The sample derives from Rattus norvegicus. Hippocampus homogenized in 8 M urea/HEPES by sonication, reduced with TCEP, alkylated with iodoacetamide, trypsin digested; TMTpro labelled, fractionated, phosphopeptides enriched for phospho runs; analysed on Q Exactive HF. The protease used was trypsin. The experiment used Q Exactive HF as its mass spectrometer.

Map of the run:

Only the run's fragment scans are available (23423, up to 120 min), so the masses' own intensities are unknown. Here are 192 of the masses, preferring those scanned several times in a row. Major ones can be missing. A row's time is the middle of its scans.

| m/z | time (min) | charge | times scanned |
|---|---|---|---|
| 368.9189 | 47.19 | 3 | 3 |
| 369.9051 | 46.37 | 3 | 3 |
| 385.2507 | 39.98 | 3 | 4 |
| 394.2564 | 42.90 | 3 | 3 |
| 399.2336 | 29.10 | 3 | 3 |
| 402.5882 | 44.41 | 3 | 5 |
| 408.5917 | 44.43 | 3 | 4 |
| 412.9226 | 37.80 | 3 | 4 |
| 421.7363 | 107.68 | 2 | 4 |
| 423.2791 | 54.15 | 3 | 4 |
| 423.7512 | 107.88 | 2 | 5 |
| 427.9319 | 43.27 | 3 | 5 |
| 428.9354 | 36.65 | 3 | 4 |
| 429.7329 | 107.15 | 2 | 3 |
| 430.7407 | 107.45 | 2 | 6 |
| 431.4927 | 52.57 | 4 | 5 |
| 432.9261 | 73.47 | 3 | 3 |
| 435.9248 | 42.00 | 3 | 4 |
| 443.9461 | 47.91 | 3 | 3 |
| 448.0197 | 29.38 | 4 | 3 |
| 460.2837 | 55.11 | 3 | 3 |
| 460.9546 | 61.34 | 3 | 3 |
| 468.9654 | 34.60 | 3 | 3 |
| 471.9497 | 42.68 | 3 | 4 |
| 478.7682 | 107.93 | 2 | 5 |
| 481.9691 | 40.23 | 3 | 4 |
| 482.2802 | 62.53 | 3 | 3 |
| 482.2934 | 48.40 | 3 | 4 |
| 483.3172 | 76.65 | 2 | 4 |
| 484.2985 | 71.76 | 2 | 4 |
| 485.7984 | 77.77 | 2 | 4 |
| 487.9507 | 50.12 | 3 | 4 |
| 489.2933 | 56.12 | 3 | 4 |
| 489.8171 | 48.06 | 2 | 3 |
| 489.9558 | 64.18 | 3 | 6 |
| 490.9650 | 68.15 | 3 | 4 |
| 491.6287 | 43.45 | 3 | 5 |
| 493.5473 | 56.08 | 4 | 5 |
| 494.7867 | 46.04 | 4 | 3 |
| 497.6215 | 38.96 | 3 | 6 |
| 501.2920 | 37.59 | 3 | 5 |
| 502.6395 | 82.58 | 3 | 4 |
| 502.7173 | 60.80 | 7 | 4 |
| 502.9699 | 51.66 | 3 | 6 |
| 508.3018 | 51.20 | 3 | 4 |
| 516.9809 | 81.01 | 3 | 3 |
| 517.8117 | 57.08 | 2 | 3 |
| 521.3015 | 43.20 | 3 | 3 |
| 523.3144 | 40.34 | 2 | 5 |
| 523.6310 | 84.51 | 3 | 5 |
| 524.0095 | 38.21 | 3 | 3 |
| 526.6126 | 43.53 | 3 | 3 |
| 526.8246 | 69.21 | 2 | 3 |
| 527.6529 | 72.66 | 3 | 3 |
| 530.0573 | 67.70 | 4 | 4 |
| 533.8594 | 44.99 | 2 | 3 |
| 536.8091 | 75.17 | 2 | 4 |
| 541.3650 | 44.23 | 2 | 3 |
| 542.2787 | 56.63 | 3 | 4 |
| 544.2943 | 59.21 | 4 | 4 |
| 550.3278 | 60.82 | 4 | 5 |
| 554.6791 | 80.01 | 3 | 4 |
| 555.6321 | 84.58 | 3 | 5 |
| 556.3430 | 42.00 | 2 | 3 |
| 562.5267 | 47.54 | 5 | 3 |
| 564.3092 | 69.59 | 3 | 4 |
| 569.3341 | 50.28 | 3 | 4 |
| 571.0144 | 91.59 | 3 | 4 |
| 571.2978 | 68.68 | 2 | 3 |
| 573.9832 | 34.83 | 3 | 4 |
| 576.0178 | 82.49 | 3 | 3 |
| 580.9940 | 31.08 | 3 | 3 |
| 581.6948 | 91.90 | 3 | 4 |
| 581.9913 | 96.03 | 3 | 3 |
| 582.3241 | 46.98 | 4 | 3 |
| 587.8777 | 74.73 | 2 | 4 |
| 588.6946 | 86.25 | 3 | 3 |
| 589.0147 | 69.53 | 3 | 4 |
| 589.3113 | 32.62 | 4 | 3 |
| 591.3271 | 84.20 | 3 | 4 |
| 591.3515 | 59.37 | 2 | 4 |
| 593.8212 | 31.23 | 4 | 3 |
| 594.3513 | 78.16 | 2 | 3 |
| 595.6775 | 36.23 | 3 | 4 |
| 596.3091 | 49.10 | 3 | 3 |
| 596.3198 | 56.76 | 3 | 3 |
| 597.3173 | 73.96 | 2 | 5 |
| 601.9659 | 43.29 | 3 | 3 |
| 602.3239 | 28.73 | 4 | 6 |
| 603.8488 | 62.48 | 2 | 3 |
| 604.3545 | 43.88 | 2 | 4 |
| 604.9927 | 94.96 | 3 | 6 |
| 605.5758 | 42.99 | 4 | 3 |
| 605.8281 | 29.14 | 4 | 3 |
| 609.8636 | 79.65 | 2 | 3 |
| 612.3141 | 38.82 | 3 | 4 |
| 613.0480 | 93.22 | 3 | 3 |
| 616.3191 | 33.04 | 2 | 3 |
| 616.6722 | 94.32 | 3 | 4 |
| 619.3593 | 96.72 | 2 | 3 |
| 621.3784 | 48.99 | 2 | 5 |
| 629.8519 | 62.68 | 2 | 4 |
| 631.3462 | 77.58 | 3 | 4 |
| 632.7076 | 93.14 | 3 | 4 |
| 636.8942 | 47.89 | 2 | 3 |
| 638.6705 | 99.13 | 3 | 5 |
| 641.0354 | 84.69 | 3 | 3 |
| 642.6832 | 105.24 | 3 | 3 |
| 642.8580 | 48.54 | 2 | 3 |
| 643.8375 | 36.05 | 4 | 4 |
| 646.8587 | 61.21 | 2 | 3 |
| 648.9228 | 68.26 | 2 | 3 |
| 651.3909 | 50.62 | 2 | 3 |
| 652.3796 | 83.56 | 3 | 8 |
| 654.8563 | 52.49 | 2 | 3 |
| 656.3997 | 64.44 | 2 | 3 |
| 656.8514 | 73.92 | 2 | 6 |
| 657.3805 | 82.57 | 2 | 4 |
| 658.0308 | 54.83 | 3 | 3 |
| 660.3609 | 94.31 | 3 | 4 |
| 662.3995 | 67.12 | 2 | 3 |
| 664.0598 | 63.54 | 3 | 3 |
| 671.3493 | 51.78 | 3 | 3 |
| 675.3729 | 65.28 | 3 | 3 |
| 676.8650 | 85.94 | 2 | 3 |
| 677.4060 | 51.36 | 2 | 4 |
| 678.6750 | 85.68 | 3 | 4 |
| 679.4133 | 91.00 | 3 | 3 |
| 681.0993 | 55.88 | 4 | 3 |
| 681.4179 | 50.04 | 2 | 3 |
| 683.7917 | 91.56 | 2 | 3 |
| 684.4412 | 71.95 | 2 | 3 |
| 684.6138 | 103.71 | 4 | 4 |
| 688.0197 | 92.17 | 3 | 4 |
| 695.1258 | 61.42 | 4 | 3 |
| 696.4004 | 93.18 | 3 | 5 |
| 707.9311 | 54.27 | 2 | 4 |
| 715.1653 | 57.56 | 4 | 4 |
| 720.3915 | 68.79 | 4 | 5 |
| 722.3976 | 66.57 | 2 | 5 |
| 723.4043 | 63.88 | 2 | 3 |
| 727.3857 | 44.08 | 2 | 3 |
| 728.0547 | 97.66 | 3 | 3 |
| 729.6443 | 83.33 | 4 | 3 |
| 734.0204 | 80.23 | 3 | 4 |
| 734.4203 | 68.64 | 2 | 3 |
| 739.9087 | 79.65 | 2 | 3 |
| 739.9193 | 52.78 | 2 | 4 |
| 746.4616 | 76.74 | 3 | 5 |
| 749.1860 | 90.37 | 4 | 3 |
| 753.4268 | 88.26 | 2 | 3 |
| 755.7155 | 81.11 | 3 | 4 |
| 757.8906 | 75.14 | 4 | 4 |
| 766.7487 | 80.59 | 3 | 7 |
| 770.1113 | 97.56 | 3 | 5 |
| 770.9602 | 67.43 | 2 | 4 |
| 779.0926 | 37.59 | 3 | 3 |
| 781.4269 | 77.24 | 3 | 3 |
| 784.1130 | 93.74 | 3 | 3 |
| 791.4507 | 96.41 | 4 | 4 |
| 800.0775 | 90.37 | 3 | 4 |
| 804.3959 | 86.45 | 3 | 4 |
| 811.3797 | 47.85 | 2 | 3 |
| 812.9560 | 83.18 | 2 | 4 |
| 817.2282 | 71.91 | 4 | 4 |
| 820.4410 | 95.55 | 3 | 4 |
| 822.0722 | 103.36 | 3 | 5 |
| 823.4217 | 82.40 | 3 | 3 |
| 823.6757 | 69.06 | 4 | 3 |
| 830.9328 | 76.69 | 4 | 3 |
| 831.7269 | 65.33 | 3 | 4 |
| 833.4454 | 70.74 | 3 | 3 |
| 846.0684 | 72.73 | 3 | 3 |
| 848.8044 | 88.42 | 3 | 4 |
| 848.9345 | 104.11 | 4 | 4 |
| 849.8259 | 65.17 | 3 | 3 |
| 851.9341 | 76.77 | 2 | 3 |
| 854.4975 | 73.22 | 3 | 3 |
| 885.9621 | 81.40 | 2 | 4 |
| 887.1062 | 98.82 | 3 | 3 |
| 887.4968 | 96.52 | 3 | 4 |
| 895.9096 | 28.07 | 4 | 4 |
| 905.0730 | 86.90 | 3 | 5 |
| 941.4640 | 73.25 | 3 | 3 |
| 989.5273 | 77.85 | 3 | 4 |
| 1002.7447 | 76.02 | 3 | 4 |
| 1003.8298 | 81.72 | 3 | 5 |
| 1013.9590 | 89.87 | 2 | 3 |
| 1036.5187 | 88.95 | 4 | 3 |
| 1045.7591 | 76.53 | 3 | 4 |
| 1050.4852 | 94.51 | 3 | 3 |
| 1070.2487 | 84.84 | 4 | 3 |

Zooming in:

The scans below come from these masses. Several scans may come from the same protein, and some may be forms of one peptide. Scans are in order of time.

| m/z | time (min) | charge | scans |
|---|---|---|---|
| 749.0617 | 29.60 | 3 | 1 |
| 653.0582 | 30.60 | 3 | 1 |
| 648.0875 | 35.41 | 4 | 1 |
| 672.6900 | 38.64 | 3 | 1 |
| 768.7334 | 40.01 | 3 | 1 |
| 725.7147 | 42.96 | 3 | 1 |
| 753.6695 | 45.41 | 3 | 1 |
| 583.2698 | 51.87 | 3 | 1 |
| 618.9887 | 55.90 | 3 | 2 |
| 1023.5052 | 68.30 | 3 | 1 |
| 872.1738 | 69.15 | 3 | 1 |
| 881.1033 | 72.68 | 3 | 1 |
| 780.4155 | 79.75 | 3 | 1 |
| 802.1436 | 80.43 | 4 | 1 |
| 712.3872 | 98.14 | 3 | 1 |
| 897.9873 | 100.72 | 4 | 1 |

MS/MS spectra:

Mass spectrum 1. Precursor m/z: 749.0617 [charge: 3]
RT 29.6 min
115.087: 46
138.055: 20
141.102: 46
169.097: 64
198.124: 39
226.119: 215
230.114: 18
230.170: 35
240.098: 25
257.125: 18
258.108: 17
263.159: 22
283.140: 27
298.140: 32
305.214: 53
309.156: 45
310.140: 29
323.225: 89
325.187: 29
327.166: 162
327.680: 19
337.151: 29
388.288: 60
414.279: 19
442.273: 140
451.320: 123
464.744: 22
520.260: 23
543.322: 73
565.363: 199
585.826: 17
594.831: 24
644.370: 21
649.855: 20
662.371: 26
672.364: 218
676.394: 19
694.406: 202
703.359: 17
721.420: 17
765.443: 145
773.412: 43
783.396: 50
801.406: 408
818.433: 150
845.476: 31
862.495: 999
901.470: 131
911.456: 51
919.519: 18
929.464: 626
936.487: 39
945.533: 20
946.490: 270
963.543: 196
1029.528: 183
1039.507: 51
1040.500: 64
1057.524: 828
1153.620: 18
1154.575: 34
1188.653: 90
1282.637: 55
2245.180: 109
Top candidate: (+304.21)-HTEEQQPQTPAENK(+304.21)
ID confidence: 99%
Close rivals: none
What each peak is:
141.102: int. PA-CO
169.097: int. PA
198.124: int. QP-CO
226.119: int. QP
230.114: int. QT
240.098: int. EQ-H2O
257.125: int. QQ
258.108: int. EQ
263.159: b2-H2O^2
298.140: int. PAE
305.214: whole tag
309.156: int. PQT-H2O
327.166: int. PQT
327.680: b3-H2O^2
414.279: a1
442.273: b1
451.320: y1
520.260: b6-H2O^2
543.322: b2
565.363: y2
585.826: y8-H2O^2
594.831: y8^2
644.370: a3
649.855: y9-H2O^2
672.364: b3
676.394: y3-H2O
694.406: y3
765.443: y4
773.412: a4
783.396: b4-H2O
801.406: b4
845.476: y5-NH3
862.495: y5
901.470: a5
911.456: b5-H2O
929.464: b5
945.533: y6-H2O
963.543: y6
1029.528: a6
1039.507: b6-H2O
1040.500: b6-NH3
1057.524: b6
1154.575: b7
1188.653: y8
1282.637: b8
2245.180: prec

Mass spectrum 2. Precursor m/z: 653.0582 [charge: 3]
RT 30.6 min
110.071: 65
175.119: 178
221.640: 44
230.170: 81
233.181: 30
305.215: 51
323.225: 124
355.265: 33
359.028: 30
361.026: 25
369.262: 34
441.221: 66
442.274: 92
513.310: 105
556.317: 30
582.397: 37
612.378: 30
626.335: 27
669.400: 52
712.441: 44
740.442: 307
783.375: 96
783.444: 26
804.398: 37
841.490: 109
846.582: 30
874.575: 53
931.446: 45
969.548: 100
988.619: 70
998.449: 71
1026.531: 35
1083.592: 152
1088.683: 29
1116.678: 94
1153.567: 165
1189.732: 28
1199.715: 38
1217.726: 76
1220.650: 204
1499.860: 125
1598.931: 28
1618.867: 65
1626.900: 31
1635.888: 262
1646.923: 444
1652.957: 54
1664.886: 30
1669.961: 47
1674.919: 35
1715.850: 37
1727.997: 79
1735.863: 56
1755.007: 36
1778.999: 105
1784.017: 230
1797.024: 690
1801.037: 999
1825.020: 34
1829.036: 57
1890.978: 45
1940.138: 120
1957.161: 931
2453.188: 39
Top candidate: (+304.21)-K(+304.21)HNQTPGQVALR
ID confidence: 99%
Close rivals: none
What each peak is:
110.071: H immonium
175.119: y1
305.215: whole tag
369.262: b1^2
740.442: y7
841.490: y8
846.582: a2
874.575: b2
969.548: y9
988.619: b3
1083.592: y10
1088.683: a4
1116.678: b4
1189.732: a5
1199.715: b5-H2O
1217.726: b5
1220.650: y11
1499.860: b8
1598.931: b9
1669.961: b10
1957.161: prec

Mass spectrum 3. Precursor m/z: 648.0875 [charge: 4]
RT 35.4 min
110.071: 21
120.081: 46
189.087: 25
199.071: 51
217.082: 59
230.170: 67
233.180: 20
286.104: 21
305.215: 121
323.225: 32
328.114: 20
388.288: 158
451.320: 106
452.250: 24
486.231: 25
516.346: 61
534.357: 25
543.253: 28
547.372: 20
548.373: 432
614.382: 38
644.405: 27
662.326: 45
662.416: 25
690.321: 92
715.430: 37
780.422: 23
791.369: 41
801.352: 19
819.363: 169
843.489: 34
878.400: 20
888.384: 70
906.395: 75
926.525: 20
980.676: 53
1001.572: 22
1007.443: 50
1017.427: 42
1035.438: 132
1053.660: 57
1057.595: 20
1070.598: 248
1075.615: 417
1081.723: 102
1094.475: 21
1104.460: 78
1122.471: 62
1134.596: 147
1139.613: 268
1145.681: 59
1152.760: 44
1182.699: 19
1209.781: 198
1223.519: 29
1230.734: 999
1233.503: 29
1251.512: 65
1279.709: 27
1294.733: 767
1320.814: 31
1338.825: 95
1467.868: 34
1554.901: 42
Top candidate: ERAEGFESESEEGATK(+304.21)PK(+304.21)
ID confidence: 99%
Close rivals: none
What each peak is:
120.081: F immonium
305.215: whole tag
451.320: y1
486.231: b4
543.253: b5
548.373: y2
662.326: a6
662.416: int. GATK(+304.21)
690.321: b6
791.369: a7
801.352: b7-H2O
819.363: b7
878.400: a8
888.384: b8-H2O
906.395: b8
980.676: y3
1007.443: a9
1017.427: b9-H2O
1035.438: b9
1081.723: y4
1094.475: a10
1104.460: b10-H2O
1122.471: b10
1152.760: y5
1209.781: y6
1223.519: a11
1233.503: b11-H2O
1251.512: b11
1320.814: y7-H2O
1338.825: y7
1467.868: y8
1554.901: y9

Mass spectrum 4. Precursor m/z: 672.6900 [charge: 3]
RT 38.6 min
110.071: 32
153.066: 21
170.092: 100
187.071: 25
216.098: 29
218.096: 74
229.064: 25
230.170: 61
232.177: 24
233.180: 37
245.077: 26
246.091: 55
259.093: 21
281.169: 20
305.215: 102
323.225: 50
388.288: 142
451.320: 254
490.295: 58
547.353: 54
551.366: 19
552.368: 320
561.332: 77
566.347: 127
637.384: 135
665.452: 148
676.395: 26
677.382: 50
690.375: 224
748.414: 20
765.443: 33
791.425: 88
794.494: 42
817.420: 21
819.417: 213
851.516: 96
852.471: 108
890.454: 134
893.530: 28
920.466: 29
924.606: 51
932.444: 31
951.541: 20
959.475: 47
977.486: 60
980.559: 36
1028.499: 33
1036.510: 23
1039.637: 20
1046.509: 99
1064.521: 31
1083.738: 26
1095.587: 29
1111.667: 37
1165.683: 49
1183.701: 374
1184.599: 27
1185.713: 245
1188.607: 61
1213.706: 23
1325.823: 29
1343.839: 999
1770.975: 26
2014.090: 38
Top candidate: NMNK(+304.21)EDEGEITK(+304.21)
ID confidence: 99%
Close rivals: none
What each peak is:
218.096: a2
229.064: b2-NH3
246.091: b2
305.215: whole tag
451.320: y1
552.368: y2
665.452: y3
676.395: int. NK(+304.21)E
677.382: int. K(+304.21)ED
791.425: int. NK(+304.21)ED
794.494: y4
851.516: y5
980.559: y6
1036.510: b6
1095.587: y7
1770.975: y10

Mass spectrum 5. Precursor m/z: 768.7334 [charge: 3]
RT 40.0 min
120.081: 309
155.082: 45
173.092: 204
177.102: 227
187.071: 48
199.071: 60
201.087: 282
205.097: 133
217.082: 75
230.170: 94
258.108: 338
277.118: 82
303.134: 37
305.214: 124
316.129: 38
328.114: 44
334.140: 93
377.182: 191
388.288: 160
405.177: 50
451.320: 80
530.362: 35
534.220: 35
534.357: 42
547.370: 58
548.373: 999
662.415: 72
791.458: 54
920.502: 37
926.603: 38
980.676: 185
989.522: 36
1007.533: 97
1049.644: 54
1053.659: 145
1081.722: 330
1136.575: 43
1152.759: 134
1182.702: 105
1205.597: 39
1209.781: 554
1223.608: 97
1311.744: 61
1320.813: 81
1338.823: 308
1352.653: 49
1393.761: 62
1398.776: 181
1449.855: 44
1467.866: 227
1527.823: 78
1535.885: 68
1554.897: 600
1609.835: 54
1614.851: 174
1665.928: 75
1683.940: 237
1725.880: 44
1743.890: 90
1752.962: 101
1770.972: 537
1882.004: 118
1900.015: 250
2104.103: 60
Relative to scan 3, this peptide measures about 285.14 Da lighter. Recurring here: scan 3's y2, y3, y4, y5, y6, y7, y8 and y9. Moved by the same mass: scan 3's b4 to 201.087 (b2 here), b5 to 258.108 (b3 here), b6 to 405.177 (b4 here), b7 to 534.220 (b5 here).
Top candidate: AEGFESESEEGATK(+304.21)PK(+304.21)
ID confidence: 99%
Close rivals: none
What each peak is:
120.081: F immonium
173.092: a2
177.102: int. GF-CO
187.071: int. EG
199.071: int. ES-H2O
201.087: b2
205.097: int. GF
217.082: int. ES
258.108: b3
277.118: int. FE
305.214: whole tag
316.129: int. EGF-H2O
334.140: int. EGF
377.182: a4
405.177: b4
451.320: y1
530.362: y2-H2O
534.220: b5
534.357: int. TK(+304.21)
548.373: y2
662.415: int. GATK(+304.21)
980.676: y3
1081.722: y4
1152.759: y5
1209.781: y6
1320.813: y7-H2O
1338.823: y7
1449.855: y8-H2O
1467.866: y8
1554.897: y9
1665.928: y10-H2O
1683.940: y10
1752.962: y11-H2O
1770.972: y11
1882.004: y12-H2O
1900.015: y12
2104.103: y14

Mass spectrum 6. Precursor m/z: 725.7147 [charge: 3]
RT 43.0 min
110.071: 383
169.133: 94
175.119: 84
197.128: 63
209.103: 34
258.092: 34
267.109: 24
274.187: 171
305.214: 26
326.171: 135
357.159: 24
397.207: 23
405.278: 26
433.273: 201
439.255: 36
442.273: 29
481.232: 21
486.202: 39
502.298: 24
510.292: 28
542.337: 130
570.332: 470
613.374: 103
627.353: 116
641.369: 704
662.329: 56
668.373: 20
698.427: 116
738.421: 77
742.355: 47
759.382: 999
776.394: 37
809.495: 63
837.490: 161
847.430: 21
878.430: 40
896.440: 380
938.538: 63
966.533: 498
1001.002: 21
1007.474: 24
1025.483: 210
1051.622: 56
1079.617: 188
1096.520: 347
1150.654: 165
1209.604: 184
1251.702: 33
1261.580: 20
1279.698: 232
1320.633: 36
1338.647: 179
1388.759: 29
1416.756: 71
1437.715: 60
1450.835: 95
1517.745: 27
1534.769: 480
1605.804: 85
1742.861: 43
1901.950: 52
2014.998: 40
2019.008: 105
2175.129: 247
Top candidate: (+304.21)-QHAPVEIAEHPC(+57.02)VEVR
ID confidence: 99%
Close rivals: none
What each peak is:
110.071: H immonium
169.133: int. PV-CO
175.119: y1
197.128: int. PV
209.103: int. HA
258.092: int. PC(+57.02)
267.109: int. EH
274.187: y2
305.214: whole tag
326.171: int. PVE
357.159: int. PC(+57.02)V
397.207: int. APVE
405.278: a1
433.273: b1
439.255: int. PVEI
486.202: int. PC(+57.02)VE
502.298: y4
510.292: int. PVEIA
542.337: a2
570.332: b2
613.374: a3
641.369: b3
662.329: y5
738.421: b4
742.355: y6-NH3
759.382: y6
809.495: a5
837.490: b5
878.430: y7-H2O
896.440: y7
938.538: a6
966.533: b6
1007.474: y8-H2O
1025.483: y8
1051.622: a7
1079.617: b7
1096.520: y9
1150.654: b8
1209.604: y10
1251.702: a9
1279.698: b9
1320.633: y11-H2O
1338.647: y11
1388.759: a10
1416.756: b10
1437.715: y12
1517.745: y13-NH3
1534.769: y13
1605.804: y14
1742.861: y15
1901.950: b14
2175.129: prec

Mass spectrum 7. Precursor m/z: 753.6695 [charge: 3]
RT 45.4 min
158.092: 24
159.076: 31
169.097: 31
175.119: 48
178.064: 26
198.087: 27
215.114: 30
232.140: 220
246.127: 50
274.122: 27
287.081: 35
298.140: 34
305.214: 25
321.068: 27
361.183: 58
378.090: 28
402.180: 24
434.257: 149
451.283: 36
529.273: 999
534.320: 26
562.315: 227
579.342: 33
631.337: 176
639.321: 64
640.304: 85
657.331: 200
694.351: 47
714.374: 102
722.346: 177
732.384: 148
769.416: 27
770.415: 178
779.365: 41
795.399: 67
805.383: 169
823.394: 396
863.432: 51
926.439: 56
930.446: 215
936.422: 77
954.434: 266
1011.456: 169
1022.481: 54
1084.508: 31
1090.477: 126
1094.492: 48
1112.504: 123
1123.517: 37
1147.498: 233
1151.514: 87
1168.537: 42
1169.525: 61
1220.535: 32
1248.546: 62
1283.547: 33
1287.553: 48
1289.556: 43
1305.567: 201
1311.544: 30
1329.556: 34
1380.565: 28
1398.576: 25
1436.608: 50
Top candidate: (+304.21)-EQC(+57.02)TMGTGC(+57.02)C(+57.02)LQPAEGR
ID confidence: 99%
Close rivals: none
What each peak is:
158.092: y1-NH3
159.076: int. GT
169.097: int. PA
175.119: y1
215.114: y2-NH3
232.140: y2
246.127: int. C(+57.02)L-CO
274.122: int. C(+57.02)L
298.140: int. PAE
305.214: whole tag
321.068: int. C(+57.02)C(+57.02)
361.183: y3
378.090: int. GC(+57.02)C(+57.02)
402.180: int. C(+57.02)LQ
434.257: b1
529.273: y5
534.320: a2
562.315: b2
639.321: y6-H2O
640.304: y6-NH3
657.331: y6
694.351: a3
722.346: b3
770.415: y7
795.399: a4
805.383: b4-H2O
823.394: b4
926.439: a5
930.446: y8
936.422: b5-H2O
954.434: b5
1011.456: b6
1084.508: a7
1090.477: y9
1094.492: b7-H2O
1112.504: b7
1147.498: y10
1151.514: b8-H2O
1169.525: b8
1248.546: y11
1287.553: y12-H2O
1305.567: y12
1311.544: b9-H2O
1329.556: b9
1436.608: y13

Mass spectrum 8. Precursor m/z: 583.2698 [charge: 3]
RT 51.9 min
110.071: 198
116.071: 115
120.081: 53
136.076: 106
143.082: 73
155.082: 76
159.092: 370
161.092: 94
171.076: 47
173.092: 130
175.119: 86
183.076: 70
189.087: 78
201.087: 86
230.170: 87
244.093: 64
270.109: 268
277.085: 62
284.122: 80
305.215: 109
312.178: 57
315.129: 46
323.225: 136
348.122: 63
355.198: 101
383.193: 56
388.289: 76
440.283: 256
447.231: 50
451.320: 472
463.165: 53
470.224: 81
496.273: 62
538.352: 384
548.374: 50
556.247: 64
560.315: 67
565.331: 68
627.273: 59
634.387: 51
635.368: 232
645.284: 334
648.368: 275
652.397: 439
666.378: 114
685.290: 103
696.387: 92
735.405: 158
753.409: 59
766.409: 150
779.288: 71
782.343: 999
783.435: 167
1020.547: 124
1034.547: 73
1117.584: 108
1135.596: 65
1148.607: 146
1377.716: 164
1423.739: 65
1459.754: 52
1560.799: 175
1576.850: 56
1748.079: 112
Top candidate: STNEAM(+15.99)EWMNSK(+304.21)
ID confidence: 95%
Close rivals: STNEAMEW(+15.99)MNSK(+304.21) (prob. 5%)
What each peak is, assuming the first:
159.092: W immonium
161.092: a2
171.076: b2-H2O
189.087: b2
305.215: whole tag
315.129: int. NEA
348.122: int. EAM(+15.99)
451.320: y1
463.165: int. M(+15.99)EW
538.352: y2
634.387: y3-H2O
635.368: y3-NH3
652.397: y3
766.409: y4-NH3
779.288: b7
783.435: y4

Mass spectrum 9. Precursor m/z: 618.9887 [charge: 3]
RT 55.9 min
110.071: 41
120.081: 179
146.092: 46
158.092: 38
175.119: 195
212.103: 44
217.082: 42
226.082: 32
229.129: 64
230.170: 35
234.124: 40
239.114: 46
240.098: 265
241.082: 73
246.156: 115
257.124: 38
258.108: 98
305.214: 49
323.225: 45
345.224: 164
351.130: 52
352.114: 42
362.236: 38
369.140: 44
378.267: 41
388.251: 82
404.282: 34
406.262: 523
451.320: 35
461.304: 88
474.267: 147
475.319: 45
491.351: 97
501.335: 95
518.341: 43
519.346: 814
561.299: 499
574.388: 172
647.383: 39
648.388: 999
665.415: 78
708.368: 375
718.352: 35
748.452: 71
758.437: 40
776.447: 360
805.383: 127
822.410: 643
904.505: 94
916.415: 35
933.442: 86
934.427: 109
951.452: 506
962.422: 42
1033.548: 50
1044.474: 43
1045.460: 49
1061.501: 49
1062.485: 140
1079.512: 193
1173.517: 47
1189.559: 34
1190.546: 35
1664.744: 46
Top candidate: (+304.21)-TLEQQENFSEVAR
ID confidence: 99%
Close rivals: none
What each peak is:
120.081: F immonium
158.092: y1-NH3
175.119: y1
217.082: int. SE
229.129: y2-NH3
240.098: int. EQ-H2O
246.156: y2
257.124: int. QQ
258.108: int. EQ
305.214: whole tag
345.224: y3
378.267: a1
406.262: b1
474.267: y4
491.351: a2
501.335: b2-H2O
519.346: b2
561.299: y5
648.388: b3
708.368: y6
748.452: a4
758.437: b4-H2O
776.447: b4
805.383: y7-NH3
822.410: y7
904.505: b5
933.442: y8-H2O
934.427: y8-NH3
951.452: y8
1033.548: b6
1061.501: y9-H2O
1062.485: y9-NH3
1079.512: y9
1189.559: y10-H2O
1190.546: y10-NH3

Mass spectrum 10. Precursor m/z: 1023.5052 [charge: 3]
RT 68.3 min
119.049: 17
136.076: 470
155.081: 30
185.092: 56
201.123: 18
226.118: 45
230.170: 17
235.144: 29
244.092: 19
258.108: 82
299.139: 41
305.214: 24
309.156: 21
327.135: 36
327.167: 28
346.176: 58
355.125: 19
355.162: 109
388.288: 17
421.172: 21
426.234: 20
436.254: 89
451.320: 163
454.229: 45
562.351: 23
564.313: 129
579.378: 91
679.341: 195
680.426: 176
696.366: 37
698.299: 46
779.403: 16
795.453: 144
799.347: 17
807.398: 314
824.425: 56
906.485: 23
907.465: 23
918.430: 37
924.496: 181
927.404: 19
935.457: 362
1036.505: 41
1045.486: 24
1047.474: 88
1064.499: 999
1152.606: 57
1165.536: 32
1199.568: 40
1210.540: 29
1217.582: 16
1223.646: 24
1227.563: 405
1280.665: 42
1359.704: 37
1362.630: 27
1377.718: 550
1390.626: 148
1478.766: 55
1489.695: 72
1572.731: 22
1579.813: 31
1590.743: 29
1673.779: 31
Top candidate: (+304.21)-MQDQQEYYVTTPGAEVEDTQK(+304.21)
ID confidence: 99%
Close rivals: none
What each peak is:
136.076: Y immonium
155.081: int. PG
201.123: int. VT
226.118: int. PGA
244.092: int. QD
258.108: int. QE
299.139: int. YY-CO
305.214: whole tag
327.135: int. YY
327.167: int. TPGA
355.162: int. PGAE
421.172: int. QEY
436.254: b1
451.320: y1
454.229: int. PGAEV
562.351: y2-NH3
564.313: b2
579.378: y2
679.341: b3
680.426: y3
779.403: a4
795.453: y4
807.398: b4
906.485: y5-H2O
907.465: y5-NH3
918.430: b5-NH3
924.496: y5
935.457: b5
1036.505: a6
1047.474: b6-NH3
1064.499: b6
1152.606: y7
1199.568: a7
1210.540: b7-NH3
1223.646: y8
1227.563: b7
1280.665: y9
1359.704: y10-H2O
1362.630: a8
1377.718: y10
1390.626: b8
1478.766: y11
1489.695: b9
1572.731: b10-H2O
1579.813: y12
1590.743: b10
1673.779: b11-H2O

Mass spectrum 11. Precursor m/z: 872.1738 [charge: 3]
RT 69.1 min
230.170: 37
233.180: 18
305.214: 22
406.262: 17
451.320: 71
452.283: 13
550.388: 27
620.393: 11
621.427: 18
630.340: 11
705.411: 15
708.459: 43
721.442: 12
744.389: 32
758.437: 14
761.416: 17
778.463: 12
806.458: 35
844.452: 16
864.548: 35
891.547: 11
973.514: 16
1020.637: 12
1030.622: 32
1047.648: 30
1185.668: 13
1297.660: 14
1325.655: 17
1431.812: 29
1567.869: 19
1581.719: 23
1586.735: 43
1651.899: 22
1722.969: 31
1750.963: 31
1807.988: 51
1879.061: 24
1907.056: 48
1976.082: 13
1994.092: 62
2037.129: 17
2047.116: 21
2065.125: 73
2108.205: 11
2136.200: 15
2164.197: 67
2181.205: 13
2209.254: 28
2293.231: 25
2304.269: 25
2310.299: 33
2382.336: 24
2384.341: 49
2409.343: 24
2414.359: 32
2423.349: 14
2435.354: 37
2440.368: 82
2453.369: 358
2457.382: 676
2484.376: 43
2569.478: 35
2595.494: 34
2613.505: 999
Top candidate: (+304.21)-TTLTGLRPGTEYGVGVSAVK(+304.21)
ID confidence: 99%
Close rivals: none
What each peak is:
305.214: whole tag
406.262: b1
451.320: y1
550.388: y2
620.393: b3
621.427: y3
708.459: y4
721.442: b4
778.463: b5
864.548: y6
891.547: b6
1020.637: y8
1030.622: b7-NH3
1047.648: b7
1431.812: b11
1567.869: y13
1651.899: b13
1722.969: a14
1750.963: b14
1807.988: b15
1879.061: a16
1907.056: b16
1976.082: b17-H2O
1994.092: b17
2037.129: a18
2047.116: b18-H2O
2065.125: b18
2108.205: y18
2136.200: a19
2164.197: b19
2209.254: y19

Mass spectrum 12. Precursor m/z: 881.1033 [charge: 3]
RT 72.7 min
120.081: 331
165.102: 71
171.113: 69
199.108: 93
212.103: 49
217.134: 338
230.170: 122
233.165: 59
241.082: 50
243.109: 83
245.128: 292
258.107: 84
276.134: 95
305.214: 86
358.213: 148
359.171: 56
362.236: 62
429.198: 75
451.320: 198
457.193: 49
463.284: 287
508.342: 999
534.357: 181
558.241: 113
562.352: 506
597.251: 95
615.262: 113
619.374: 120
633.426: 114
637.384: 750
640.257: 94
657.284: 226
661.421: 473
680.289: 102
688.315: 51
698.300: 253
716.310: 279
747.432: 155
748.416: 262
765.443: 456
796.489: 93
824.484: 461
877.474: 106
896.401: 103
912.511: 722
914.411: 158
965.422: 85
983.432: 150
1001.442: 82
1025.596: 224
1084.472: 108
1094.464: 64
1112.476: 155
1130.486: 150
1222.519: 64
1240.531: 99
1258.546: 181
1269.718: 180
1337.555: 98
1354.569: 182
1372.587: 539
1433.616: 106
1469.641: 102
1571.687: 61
Top candidate: TPTEEGTPTSEQNPFLFQEGK(+304.21)
ID confidence: 98%
Close rivals: none
What each peak is:
120.081: F immonium
171.113: a2
199.108: b2
212.103: int. NP
217.134: int. PF-CO
243.109: int. QN
245.128: int. PF
258.107: int. EQ
276.134: int. FQ
305.214: whole tag
358.213: int. PFL
359.171: int. NPF
429.198: b4
451.320: y1
457.193: int. PTEE
508.342: y2
558.241: b5
597.251: b6-H2O
615.262: b6
619.374: y3-H2O
637.384: y3
657.284: int. PTSEQN
688.315: a7
698.300: b7-H2O
716.310: b7
747.432: y4-H2O
748.416: y4-NH3
765.443: y4
896.401: b9-H2O
912.511: y5
914.411: b9
983.432: b10-H2O
1001.442: b10
1025.596: y6
1112.476: b11-H2O
1130.486: b11
1240.531: b12-H2O
1258.546: b12
1269.718: y8
1354.569: b13-H2O
1372.587: b13
1469.641: b14

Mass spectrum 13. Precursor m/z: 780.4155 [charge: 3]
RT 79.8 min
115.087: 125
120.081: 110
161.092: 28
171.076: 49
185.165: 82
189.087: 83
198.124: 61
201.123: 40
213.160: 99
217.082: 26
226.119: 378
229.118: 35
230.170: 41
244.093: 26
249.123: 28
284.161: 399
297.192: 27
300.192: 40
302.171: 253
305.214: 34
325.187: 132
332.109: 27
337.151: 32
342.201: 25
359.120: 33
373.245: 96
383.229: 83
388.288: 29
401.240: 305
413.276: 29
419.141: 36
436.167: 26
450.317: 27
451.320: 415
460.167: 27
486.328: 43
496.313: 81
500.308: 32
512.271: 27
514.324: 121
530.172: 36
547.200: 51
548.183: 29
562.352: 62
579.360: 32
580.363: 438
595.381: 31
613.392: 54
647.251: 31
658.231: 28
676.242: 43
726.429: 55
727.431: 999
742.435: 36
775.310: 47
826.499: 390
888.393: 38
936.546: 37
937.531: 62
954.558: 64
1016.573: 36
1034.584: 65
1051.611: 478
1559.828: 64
Top candidate: TSLVIVESTDDQPQVFEK(+304.21)
ID confidence: 99%
Close rivals: none
What each peak is:
120.081: F immonium
161.092: a2
171.076: b2-H2O
185.165: int. LV-CO
189.087: b2
198.124: int. QP-CO
201.123: int. SL
213.160: int. LV
217.082: int. ES
226.119: int. QP
229.118: int. VE
244.093: int. DQ
284.161: b3-H2O
300.192: int. SLV
302.171: b3
305.214: whole tag
325.187: int. PQV
332.109: int. TDD
342.201: int. IVE
359.120: int. DDQ
373.245: a4
383.229: b4-H2O
401.240: b4
413.276: int. SLVI
419.141: int. STDD
451.320: y1
460.167: int. TDDQ
486.328: a5
496.313: b5-H2O
514.324: b5
562.352: y2-H2O
580.363: y2
595.381: b6-H2O
613.392: b6
727.431: y3
742.435: b7
826.499: y4
936.546: y5-H2O
937.531: y5-NH3
954.558: y5
1034.584: y6-NH3
1051.611: y6

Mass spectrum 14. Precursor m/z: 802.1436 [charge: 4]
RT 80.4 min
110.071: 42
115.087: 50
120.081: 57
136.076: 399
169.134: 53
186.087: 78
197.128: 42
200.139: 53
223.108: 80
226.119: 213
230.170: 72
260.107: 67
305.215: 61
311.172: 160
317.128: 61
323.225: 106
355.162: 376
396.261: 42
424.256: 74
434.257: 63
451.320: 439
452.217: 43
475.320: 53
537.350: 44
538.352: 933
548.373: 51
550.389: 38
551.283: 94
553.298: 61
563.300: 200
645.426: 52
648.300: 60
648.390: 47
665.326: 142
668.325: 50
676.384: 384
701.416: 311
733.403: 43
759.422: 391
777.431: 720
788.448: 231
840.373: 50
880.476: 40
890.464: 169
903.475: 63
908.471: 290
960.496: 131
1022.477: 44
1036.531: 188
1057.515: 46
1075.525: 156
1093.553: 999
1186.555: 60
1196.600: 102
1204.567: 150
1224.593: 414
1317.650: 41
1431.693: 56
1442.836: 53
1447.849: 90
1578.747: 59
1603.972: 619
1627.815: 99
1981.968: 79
Top candidate: (+304.21)-EEITMQGMPQEPVNIEDGDSYSK(+304.21)
ID confidence: 99%
Close rivals: none
What each peak is:
136.076: Y immonium
169.134: int. PV-CO
186.087: int. QG
197.128: int. PV
226.119: int. PQ
260.107: int. MQ
305.215: whole tag
311.172: int. PVN
317.128: int. MQG
355.162: int. PQE
424.256: int. PVNI
434.257: b1
451.320: y1
452.217: int. PQEP
538.352: y2
551.283: int. PQEPV
553.298: int. PVNIE
563.300: b2
648.390: a3
665.326: int. PQEPVN
668.325: int. PVNIED
676.384: b3
701.416: y3
759.422: b4-H2O
777.431: b4
788.448: y4
880.476: a5
890.464: b5-H2O
903.475: y5
908.471: b5
960.496: y6
1036.531: b6
1057.515: y7-H2O
1075.525: y7
1093.553: b7
1186.555: y8-H2O
1196.600: a8
1204.567: y8
1224.593: b8
1317.650: y9
1431.693: y10
1578.747: b11
1627.815: y12
1981.968: y15

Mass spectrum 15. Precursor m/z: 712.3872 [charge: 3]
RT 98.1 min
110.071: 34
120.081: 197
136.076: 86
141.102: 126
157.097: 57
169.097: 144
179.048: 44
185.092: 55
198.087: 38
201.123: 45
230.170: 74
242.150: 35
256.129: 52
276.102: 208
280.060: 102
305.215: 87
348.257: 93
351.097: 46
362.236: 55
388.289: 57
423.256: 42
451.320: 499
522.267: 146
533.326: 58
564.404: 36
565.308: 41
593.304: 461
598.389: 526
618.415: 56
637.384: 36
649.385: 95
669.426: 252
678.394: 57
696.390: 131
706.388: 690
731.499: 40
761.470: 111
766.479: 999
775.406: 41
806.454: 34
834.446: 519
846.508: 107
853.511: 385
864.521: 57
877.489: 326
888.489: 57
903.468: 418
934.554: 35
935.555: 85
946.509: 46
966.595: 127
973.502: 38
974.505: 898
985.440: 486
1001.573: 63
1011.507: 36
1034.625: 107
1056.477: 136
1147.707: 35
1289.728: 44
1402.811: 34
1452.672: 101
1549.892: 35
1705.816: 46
Top candidate: (+304.21)-GC(+57.02)ALQC(+47.98)AILSPAFK(+304.21)
ID confidence: 90%
Close rivals: none
What each peak is:
120.081: F immonium
141.102: int. PA-CO
157.097: int. SP-CO
169.097: int. PA
185.092: int. SP
201.123: int. LS
242.150: int. LQ
256.129: int. SPA
280.060: int. QC(+47.98)
305.215: whole tag
351.097: int. QC(+47.98)A
362.236: b1
451.320: y1
522.267: b2
565.308: a3
593.304: b3
598.389: y2
669.426: y3
678.394: a4
706.388: b4
766.479: y4
806.454: a5
834.446: b5
853.511: y5
966.595: y6
985.440: b6
1056.477: b7

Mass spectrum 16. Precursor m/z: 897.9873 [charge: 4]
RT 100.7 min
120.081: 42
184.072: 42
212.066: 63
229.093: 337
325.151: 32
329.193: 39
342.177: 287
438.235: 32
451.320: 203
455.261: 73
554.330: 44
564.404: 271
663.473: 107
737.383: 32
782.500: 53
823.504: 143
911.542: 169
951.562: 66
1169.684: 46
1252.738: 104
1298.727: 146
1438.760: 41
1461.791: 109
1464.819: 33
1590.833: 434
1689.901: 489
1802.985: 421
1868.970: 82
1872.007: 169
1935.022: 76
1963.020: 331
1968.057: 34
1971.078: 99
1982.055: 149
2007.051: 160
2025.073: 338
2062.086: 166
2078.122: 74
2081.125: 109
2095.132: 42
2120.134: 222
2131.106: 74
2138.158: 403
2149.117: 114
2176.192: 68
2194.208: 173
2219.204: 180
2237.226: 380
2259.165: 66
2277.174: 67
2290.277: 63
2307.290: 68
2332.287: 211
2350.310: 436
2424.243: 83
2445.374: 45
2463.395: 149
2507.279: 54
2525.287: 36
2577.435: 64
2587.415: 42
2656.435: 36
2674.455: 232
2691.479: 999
Top candidate: (+304.21)-SVMDK(+304.21)EYEVLC(+57.02)VSQFTLQC(+57.02)VLK(+304.21)
ID confidence: 99%
Close rivals: none
What each peak is:
120.081: F immonium
451.320: y1
564.404: y2
663.473: y3
737.383: b4
823.504: y4
951.562: y5
1169.684: b5
1298.727: b6
1461.791: b7
1590.833: b8
1689.901: b9
1802.985: b10
1935.022: a11
1963.020: b11
2062.086: b12
2131.106: b13-H2O
2149.117: b13
2259.165: b14-H2O
2277.174: b14
2424.243: b15
2507.279: b16-H2O
2525.287: b16

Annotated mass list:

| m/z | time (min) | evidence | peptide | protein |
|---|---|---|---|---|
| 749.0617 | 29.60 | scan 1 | (+304.21)-HTEEQQPQTPAENK(+304.21) | Hspa4 |
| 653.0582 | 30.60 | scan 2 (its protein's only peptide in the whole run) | (+304.21)-K(+304.21)HNQTPGQVALR | Akr1c15 (rests on one peptide) |
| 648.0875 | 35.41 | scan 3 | ERAEGFESESEEGATK(+304.21)PK(+304.21) | Ank2 |
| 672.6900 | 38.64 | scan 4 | NMNK(+304.21)EDEGEITK(+304.21) | Tnc |
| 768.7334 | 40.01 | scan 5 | AEGFESESEEGATK(+304.21)PK(+304.21) | Ank2 |
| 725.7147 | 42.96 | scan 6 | (+304.21)-QHAPVEIAEHPC(+57.02)VEVR | Ank2 |
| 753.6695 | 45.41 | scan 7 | (+304.21)-EQC(+57.02)TMGTGC(+57.02)C(+57.02)LQPAEGR | Tnc |
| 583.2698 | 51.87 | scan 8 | STNEAM(+15.99)EWMNSK(+304.21) (site uncertain) | Hspa4 |
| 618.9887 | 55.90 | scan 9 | (+304.21)-TLEQQENFSEVAR | Ank2 |
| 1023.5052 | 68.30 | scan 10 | (+304.21)-MQDQQEYYVTTPGAEVEDTQK(+304.21) | Ank2 |
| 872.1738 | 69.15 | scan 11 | (+304.21)-TTLTGLRPGTEYGVGVSAVK(+304.21) | Tnc |
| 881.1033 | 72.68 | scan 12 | TPTEEGTPTSEQNPFLFQEGK(+304.21) | Ank2 |
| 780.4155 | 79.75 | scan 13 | TSLVIVESTDDQPQVFEK(+304.21) | Ank2 |
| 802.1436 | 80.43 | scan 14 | (+304.21)-EEITMQGMPQEPVNIEDGDSYSK(+304.21) | Ank2 |
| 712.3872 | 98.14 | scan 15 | (+304.21)-GC(+57.02)ALQC(+47.98)AILSPAFK(+304.21) | Hspa4 (or a close relative) |
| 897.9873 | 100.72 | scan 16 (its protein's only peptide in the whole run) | (+304.21)-SVMDK(+304.21)EYEVLC(+57.02)VSQFTLQC(+57.02)VLK(+304.21) | Dtd1 (rests on one peptide) |

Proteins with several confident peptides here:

- Scans 1, 8 and 15: 3 peptides of Heat shock 70 kDa protein 4 (Hspa4, O88600). These scans cover residues 375-388, 530-543 and 737-748 of its 840 residues. 1 of the peptides could also come from a close relative.
- Scans 3, 5, 6, 9, 10, 12, 13 and 14: 8 peptides of Ankyrin 2 (Ank2, A0A0G2KAS9). These scans cover residues 1372-1384, 1619-1634, 3098-3118, 3426-3443, 3762-3782, 3839-3856 and 3911-3933 of its 4013 residues.
- Scans 4, 7 and 11: 3 peptides of Tenascin (Tnc, A0A8I6ARC1). These scans cover residues 138-154, 748-759 and 950-969 of its 2202 residues.